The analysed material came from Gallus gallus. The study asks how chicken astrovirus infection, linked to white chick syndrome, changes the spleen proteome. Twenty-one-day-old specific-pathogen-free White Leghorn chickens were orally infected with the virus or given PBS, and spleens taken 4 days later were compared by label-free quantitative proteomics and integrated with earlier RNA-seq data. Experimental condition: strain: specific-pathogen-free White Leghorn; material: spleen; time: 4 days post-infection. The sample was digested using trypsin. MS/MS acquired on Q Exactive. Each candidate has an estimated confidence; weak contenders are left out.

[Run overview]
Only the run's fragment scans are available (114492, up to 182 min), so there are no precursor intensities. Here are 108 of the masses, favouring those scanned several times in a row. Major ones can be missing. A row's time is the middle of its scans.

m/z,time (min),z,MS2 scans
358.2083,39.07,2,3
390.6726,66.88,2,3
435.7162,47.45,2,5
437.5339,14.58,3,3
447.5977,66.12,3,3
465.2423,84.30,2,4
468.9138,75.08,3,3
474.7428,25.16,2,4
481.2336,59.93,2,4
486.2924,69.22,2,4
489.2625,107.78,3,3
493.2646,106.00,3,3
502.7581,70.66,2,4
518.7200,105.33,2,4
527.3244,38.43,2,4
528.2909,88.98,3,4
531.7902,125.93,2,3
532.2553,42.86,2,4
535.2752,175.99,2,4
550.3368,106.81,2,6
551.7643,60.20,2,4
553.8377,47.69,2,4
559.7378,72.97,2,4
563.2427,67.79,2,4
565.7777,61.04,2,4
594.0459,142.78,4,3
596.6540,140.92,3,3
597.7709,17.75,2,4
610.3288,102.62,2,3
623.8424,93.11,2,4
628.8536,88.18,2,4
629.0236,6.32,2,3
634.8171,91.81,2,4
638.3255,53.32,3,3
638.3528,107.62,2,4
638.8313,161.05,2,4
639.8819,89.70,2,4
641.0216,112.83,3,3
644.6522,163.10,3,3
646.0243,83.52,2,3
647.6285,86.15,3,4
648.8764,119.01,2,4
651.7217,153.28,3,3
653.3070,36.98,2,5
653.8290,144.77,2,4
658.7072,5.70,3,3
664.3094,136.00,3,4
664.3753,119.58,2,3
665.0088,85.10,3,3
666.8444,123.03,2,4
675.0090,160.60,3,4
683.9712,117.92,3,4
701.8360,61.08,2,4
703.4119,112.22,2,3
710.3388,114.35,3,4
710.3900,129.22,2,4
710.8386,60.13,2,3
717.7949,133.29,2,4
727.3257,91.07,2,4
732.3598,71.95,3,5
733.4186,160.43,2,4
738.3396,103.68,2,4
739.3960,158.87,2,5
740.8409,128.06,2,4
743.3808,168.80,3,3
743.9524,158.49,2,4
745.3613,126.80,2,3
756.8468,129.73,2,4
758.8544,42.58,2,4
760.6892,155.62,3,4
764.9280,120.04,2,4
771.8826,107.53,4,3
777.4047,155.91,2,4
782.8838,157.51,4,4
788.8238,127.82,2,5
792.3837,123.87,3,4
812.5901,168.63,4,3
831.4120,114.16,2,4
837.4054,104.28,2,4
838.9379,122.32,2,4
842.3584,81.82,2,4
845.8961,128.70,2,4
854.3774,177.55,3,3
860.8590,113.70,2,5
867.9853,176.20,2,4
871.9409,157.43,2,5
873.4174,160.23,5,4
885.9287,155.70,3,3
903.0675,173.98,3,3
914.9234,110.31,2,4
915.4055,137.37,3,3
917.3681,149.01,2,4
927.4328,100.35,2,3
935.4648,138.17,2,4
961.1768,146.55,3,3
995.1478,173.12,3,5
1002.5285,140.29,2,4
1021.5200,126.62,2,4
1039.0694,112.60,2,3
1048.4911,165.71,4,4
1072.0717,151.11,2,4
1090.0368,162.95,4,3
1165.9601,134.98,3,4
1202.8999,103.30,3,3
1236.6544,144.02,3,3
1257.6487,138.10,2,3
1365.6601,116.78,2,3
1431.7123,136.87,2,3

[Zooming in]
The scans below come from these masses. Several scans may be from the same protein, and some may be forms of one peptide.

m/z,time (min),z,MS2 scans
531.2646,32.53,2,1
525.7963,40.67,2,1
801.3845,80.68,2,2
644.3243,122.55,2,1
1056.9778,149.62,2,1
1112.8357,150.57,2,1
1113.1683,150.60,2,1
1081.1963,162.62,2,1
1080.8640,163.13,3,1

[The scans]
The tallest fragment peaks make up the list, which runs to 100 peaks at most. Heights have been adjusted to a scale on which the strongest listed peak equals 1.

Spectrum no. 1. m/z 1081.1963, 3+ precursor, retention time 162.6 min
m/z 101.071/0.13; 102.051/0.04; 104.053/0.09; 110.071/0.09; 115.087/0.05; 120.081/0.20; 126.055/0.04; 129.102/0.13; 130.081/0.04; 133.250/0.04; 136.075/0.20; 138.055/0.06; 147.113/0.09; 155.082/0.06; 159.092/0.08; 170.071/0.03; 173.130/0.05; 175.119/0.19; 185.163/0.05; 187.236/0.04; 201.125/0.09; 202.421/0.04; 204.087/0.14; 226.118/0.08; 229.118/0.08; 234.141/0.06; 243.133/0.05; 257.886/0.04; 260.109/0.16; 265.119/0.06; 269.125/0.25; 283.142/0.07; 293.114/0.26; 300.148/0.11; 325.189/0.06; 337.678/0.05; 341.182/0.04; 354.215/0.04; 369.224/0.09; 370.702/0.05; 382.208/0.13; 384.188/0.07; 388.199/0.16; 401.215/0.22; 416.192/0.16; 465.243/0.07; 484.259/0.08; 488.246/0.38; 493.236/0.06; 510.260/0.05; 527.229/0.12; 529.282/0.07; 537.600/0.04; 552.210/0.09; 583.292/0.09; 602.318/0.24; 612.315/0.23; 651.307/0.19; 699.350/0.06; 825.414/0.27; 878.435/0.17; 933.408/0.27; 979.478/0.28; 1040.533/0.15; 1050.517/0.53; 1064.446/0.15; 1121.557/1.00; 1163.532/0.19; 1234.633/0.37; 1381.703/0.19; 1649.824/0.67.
Fragment annotation: {"175.119": "y1 +R", "401.215": "y3 +PE", "488.246": "y4 +S", "651.307": "y5 +Y", "878.435": "y7 +NL", "979.478": "y8 +T", "1050.517": "y9 +A", "1121.557": "y10 +A", "1234.633": "y11 +I", "1381.703": "y12 +F", "1649.824": "y15 +PGN", "825.414": "y15^2", "293.114": "b2 +YE", "552.210": "b4 +MQ", "933.408": "b8", "1064.446": "b9 +M", "1163.532": "b10 +V", "384.188": "y3-NH3", "265.119": "a2", "155.082": "internal-PG", "201.125": "internal-SI", "226.118": "internal-QP", "229.118": "internal-VE", "269.125": "internal-PGN", "382.208": "internal-PQGV", "416.192": "internal-QGVM", "612.315": "internal-PQGVMV", "101.071": "Imm-Q", "104.053": "Imm-M", "120.081": "Imm-F", "136.075": "Imm-Y"}
Call: YEMQPQGVMVSIVEPGNFIAATNLYSPER isolated at M+1 (99%)
From: a variant or close relative of D-beta-hydroxybutyrate dehydrogenase, mitochondrial (BDH1, Q5ZJZ5)

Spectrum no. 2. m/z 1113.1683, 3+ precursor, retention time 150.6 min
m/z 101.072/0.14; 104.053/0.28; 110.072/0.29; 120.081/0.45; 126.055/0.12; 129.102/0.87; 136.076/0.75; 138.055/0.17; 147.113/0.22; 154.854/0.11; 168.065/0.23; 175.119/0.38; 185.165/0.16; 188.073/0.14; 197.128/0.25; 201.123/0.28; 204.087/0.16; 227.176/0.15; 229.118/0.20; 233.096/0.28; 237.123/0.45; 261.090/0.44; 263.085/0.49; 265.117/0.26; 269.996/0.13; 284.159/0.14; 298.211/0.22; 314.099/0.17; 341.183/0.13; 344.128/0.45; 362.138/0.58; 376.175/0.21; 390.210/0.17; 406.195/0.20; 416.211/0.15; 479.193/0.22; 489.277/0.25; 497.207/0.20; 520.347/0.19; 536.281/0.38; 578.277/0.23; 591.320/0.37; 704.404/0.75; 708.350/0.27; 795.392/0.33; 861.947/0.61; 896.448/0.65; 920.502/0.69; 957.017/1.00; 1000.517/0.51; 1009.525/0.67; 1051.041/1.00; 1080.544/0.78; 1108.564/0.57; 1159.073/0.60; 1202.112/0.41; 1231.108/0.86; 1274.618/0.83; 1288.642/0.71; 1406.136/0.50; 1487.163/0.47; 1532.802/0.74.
Fragment annotation: {"175.119": "y1 +R", "536.281": "y4 +PYT", "708.350": "y6 +TA", "795.392": "y7 +S", "896.448": "y8 +T", "1009.525": "y9 +L", "1080.544": "y10 +A", "1288.642": "y12 +AH", "957.017": "y18^2", "1000.517": "y19^2 +S", "1051.041": "y20^2 +T", "1108.564": "y21^2 +D", "1159.073": "y22^2 +T", "1231.108": "y24^2 +GS", "1274.618": "y25^2 +S", "1406.136": "y27^2 +C[Methylthio]N", "261.090": "b2 +ME", "362.138": "b3 +T", "344.128": "b3-H2O", "233.096": "a2", "197.128": "internal-PV", "237.123": "internal-TY-CO", "265.117": "internal-TY", "284.159": "internal-SPV", "104.053": "Imm-M", "110.072": "Imm-H", "136.076": "Imm-Y"}
Call: METYC[Methylthio]NSGSTDTSPVIESVAHALTSTAPYTR isolated at M+2 (98%)
From: D-beta-hydroxybutyrate dehydrogenase, mitochondrial (BDH1, Q5ZJZ5)

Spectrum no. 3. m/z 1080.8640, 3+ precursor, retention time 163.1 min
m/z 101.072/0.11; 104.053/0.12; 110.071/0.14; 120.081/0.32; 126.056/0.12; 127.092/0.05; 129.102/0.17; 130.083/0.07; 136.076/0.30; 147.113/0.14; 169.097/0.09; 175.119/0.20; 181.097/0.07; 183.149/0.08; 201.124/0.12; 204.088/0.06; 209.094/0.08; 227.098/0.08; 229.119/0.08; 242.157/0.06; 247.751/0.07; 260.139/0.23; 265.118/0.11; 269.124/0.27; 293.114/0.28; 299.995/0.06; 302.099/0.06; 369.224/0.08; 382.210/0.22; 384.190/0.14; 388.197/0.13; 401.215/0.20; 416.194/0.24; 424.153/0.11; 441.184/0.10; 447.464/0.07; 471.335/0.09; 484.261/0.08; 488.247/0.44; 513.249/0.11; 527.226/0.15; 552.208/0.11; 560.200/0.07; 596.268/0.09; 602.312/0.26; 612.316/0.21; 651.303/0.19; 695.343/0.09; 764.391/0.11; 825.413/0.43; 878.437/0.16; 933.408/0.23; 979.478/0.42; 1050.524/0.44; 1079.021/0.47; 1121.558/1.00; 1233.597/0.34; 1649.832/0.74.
Fragment annotation: {"175.119": "y1 +R", "401.215": "y3 +PE", "488.247": "y4 +S", "651.303": "y5 +Y", "764.391": "y6 +L", "878.437": "y7 +N", "979.478": "y8 +T", "1050.524": "y9 +A", "1121.558": "y10 +A", "1649.832": "y15", "825.413": "y15^2", "293.114": "b2 +YE", "424.153": "b3 +M", "552.208": "b4 +Q", "933.408": "b8", "384.190": "y3-NH3", "265.118": "a2", "201.124": "internal-SI", "229.119": "internal-VE", "269.124": "internal-PGN", "382.210": "internal-PQGV", "416.194": "internal-QGVM", "513.249": "internal-PQGVM", "612.316": "internal-PQGVMV", "101.072": "Imm-Q", "104.053": "Imm-M", "120.081": "Imm-F", "136.076": "Imm-Y"}
Call: YEMQPQGVMVSIVEPGNFIAATNLYSPER (99%)
From: a variant or close relative of D-beta-hydroxybutyrate dehydrogenase, mitochondrial (BDH1, Q5ZJZ5)

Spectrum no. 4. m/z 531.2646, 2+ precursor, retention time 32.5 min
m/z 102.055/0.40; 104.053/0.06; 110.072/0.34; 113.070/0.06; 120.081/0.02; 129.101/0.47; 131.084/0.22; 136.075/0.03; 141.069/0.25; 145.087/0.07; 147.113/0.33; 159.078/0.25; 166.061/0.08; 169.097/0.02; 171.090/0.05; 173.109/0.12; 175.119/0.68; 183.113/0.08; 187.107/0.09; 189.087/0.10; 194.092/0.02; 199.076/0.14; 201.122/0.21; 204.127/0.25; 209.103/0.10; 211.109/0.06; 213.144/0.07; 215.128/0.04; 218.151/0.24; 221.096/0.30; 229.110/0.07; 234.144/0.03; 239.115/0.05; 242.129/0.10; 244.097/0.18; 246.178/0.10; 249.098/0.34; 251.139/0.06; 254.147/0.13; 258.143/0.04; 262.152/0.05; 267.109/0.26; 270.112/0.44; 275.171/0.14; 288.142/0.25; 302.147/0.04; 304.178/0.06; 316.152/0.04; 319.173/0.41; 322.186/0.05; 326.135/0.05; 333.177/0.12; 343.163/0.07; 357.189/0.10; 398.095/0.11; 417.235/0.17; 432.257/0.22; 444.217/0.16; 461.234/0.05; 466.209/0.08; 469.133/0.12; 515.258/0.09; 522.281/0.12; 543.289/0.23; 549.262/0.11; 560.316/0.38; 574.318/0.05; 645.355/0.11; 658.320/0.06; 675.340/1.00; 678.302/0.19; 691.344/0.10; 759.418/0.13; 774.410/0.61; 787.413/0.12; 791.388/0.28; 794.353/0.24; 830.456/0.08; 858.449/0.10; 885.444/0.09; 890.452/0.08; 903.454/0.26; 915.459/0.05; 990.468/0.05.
Fragment annotation: {"175.119": "y1 +R", "262.152": "y2 +S", "319.173": "y3 +G", "432.257": "y4 +I", "560.316": "y5 +Q", "675.340": "y6 +D", "774.410": "y7 +V", "903.454": "y8 +E", "159.078": "b2 +AS", "302.147": "y3-NH3", "543.289": "y5-NH3", "658.320": "y6-NH3", "885.444": "y8-H2O", "131.084": "a2", "258.143": "internal-IGS", "316.152": "internal-SEV", "343.163": "internal-VDQ", "102.055": "Imm-E"}
Call: ASEVDQIGSR (99%)
From: D-beta-hydroxybutyrate dehydrogenase, mitochondrial (BDH1, Q5ZJZ5)

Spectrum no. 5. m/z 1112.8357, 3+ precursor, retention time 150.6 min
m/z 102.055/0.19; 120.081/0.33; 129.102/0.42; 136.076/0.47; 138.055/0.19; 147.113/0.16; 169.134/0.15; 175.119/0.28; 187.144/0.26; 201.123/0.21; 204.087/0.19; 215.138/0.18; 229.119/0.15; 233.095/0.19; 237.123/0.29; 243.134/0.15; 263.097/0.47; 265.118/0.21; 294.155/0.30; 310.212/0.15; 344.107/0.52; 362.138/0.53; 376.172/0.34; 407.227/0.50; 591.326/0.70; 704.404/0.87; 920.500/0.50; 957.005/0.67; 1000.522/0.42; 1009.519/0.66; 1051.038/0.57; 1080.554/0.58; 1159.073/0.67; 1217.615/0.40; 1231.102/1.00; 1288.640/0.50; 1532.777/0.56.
Fragment annotation: {"175.119": "y1 +R", "1009.519": "y9", "1080.554": "y10 +A", "1217.615": "y11 +H", "1288.640": "y12 +A", "957.005": "y18^2", "1000.522": "y19^2 +S", "1051.038": "y20^2 +T", "1159.073": "y22^2 +TD", "1231.102": "y24^2 +GS", "362.138": "b3 +MET", "233.095": "a2", "215.138": "internal-LT", "243.134": "internal-IE", "310.212": "internal-PVI", "102.055": "Imm-E", "136.076": "Imm-Y"}
Call: METYC[Methylthio]NSGSTDTSPVIESVAHALTSTAPYTR isolated at M+1 (90%)
From: D-beta-hydroxybutyrate dehydrogenase, mitochondrial (BDH1, Q5ZJZ5)

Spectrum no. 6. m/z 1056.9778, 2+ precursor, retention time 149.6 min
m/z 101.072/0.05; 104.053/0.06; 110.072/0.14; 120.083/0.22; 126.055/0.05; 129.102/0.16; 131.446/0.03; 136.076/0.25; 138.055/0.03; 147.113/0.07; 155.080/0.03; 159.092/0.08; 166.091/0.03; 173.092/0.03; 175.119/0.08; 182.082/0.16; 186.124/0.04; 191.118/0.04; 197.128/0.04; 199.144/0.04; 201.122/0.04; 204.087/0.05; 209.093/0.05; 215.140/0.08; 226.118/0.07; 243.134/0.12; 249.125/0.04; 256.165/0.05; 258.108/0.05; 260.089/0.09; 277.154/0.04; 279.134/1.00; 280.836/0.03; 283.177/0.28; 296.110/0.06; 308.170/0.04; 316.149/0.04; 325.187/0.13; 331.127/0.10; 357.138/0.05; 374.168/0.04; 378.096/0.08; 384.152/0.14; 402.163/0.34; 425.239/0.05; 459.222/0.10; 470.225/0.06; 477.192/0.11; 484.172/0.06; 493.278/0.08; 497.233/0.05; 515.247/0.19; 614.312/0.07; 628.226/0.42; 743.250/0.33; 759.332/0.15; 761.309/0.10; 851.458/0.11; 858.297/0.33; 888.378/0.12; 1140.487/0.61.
Fragment annotation: -
Call: unknown

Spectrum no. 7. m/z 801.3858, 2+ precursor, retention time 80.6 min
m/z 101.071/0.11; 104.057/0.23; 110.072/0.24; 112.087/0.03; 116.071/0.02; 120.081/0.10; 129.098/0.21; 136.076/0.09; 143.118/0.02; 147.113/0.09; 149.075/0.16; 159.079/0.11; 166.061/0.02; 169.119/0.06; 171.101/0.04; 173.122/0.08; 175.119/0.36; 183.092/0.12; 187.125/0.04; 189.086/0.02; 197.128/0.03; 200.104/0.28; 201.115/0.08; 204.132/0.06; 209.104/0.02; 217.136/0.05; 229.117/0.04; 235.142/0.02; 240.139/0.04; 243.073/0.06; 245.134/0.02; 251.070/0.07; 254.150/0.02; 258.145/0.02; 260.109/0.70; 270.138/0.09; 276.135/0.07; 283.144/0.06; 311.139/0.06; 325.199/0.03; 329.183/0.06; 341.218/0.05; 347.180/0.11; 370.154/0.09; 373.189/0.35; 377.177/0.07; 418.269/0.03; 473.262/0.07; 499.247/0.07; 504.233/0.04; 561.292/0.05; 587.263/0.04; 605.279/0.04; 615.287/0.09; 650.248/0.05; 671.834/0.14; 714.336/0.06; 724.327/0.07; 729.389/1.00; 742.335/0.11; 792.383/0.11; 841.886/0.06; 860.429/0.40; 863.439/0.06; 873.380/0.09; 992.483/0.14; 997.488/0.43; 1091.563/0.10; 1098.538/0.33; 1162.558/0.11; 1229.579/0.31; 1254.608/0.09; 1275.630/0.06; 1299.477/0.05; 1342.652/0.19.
Fragment annotation: {"175.119": "y1 +R", "377.177": "y3 +SD", "561.292": "y5 +AI", "729.389": "y7 +PA", "860.429": "y8 +M", "997.488": "y9 +H", "499.247": "y9^2", "1098.538": "y10 +T", "1229.579": "y11 +M", "615.287": "y11^2", "1342.652": "y12 +I", "671.834": "y12^2", "260.109": "b2 +MQ", "373.189": "b3 +I", "504.233": "b4 +M", "605.279": "b5 +T", "742.335": "b6 +H", "873.380": "b7 +M", "714.336": "b13^2", "587.263": "b5-H2O", "724.327": "b6-H2O", "792.383": "p-H2O^2", "217.136": "internal-IM-CO", "245.134": "internal-IM", "370.154": "internal-MTH", "101.071": "Imm-Q", "110.072": "Imm-H", "112.087": "Imm-R-NH3"}
Call: MQIMTHMPAAISDR (99%)
From: D-beta-hydroxybutyrate dehydrogenase, mitochondrial (BDH1, Q5ZJZ5)

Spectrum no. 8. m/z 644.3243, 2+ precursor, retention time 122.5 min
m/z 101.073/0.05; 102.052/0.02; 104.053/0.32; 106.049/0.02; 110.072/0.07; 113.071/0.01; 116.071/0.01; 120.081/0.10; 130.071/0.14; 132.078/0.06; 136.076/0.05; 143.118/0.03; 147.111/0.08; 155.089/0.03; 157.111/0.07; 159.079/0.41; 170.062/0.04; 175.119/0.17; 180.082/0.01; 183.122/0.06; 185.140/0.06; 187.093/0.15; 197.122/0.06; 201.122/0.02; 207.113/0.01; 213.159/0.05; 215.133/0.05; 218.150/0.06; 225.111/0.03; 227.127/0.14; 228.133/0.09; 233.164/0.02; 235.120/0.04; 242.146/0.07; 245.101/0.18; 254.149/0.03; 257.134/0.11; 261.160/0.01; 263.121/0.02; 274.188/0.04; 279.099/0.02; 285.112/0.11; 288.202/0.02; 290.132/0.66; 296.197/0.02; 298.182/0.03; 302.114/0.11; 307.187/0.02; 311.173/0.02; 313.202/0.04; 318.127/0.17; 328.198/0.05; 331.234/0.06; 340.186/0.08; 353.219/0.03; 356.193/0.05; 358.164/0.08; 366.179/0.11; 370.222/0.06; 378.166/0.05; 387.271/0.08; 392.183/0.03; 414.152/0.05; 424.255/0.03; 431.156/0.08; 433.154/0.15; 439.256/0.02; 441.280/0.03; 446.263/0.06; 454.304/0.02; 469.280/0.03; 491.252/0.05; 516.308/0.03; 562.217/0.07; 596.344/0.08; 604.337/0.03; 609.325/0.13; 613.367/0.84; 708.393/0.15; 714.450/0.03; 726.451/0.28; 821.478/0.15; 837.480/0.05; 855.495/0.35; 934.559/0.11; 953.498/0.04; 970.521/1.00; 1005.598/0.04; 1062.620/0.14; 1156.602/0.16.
Fragment annotation: {"175.119": "y1 +R", "274.188": "y2 +V", "387.271": "y3 +I", "613.367": "y5 +PE", "307.187": "y5^2", "726.451": "y6 +L", "855.495": "y7 +E", "970.521": "y8 +D", "1156.602": "y9 +W", "318.127": "b2 +MW", "433.154": "b3 +D", "596.344": "y5-NH3", "298.182": "y5-H2O^2", "837.480": "y7-H2O", "953.498": "y8-NH3", "290.132": "a2", "213.159": "internal-IV", "302.114": "internal-WD", "340.186": "internal-ELP", "358.164": "internal-DEL", "431.156": "internal-WDE", "439.256": "internal-PEIV", "104.053": "Imm-M"}
Call: MWDELPEIVR (99%)
From: D-beta-hydroxybutyrate dehydrogenase, mitochondrial (BDH1, Q5ZJZ5)

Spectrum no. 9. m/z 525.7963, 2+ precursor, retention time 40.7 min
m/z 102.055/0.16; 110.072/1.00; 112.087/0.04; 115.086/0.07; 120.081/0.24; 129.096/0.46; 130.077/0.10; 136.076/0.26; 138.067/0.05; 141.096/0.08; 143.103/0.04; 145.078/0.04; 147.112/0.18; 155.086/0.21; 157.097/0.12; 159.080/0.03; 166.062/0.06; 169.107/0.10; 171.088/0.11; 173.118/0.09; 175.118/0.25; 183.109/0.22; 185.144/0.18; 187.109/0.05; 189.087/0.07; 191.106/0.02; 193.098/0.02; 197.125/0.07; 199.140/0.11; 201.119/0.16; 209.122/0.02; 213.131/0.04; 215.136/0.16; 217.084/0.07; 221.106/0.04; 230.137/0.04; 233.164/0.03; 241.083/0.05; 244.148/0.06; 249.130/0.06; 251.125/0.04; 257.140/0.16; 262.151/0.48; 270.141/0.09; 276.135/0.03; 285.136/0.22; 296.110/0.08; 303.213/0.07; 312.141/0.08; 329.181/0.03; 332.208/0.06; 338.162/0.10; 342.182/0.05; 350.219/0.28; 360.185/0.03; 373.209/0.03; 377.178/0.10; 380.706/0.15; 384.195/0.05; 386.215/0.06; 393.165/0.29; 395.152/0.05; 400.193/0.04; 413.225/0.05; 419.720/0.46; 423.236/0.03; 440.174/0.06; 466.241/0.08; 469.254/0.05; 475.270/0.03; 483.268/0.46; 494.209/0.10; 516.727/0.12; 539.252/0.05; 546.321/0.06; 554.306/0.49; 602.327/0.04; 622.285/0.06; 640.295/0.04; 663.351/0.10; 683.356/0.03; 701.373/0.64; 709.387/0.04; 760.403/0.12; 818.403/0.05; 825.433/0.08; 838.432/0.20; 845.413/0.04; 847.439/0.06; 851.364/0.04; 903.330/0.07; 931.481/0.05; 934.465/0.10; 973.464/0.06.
Fragment annotation: {"175.118": "y1 +R", "386.215": "y4 +GPG", "483.268": "y5 +P", "554.306": "y6 +A", "701.373": "y7 +F", "838.432": "y8 +H", "419.720": "y8^2", "469.254": "y9^2 +V", "350.219": "b3 +IVH", "466.241": "y5-NH3", "332.208": "b3-H2O", "110.072": "Imm-H", "112.087": "Imm-R-NH3", "120.081": "Imm-F"}
Call: IVHFAPGPGR (99%)
From: Glucosamine-6-phosphate isomerase (GNPDA1, Q5ZLA0)

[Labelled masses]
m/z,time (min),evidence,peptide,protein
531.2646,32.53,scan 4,ASEVDQIGSR,BDH1
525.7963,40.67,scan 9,IVHFAPGPGR,GNPDA1
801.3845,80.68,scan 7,MQIMTHMPAAISDR,BDH1
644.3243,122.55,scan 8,MWDELPEIVR,BDH1
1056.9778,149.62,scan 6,not assigned,-
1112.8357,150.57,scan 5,METYC[Methylthio]NSGSTDTSPVIESVAHALTSTAPYTR isolated at M+1,BDH1
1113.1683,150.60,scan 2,METYC[Methylthio]NSGSTDTSPVIESVAHALTSTAPYTR isolated at M+2,BDH1
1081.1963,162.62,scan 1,YEMQPQGVMVSIVEPGNFIAATNLYSPER isolated at M+1,a variant or close relative of BDH1
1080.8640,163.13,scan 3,YEMQPQGVMVSIVEPGNFIAATNLYSPER,a variant or close relative of BDH1

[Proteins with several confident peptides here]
- Scans 1, 2, 3, 4, 5, 7 and 8: 5 peptides of D-beta-hydroxybutyrate dehydrogenase, mitochondrial (BDH1, Q5ZJZ5) or of its close relatives.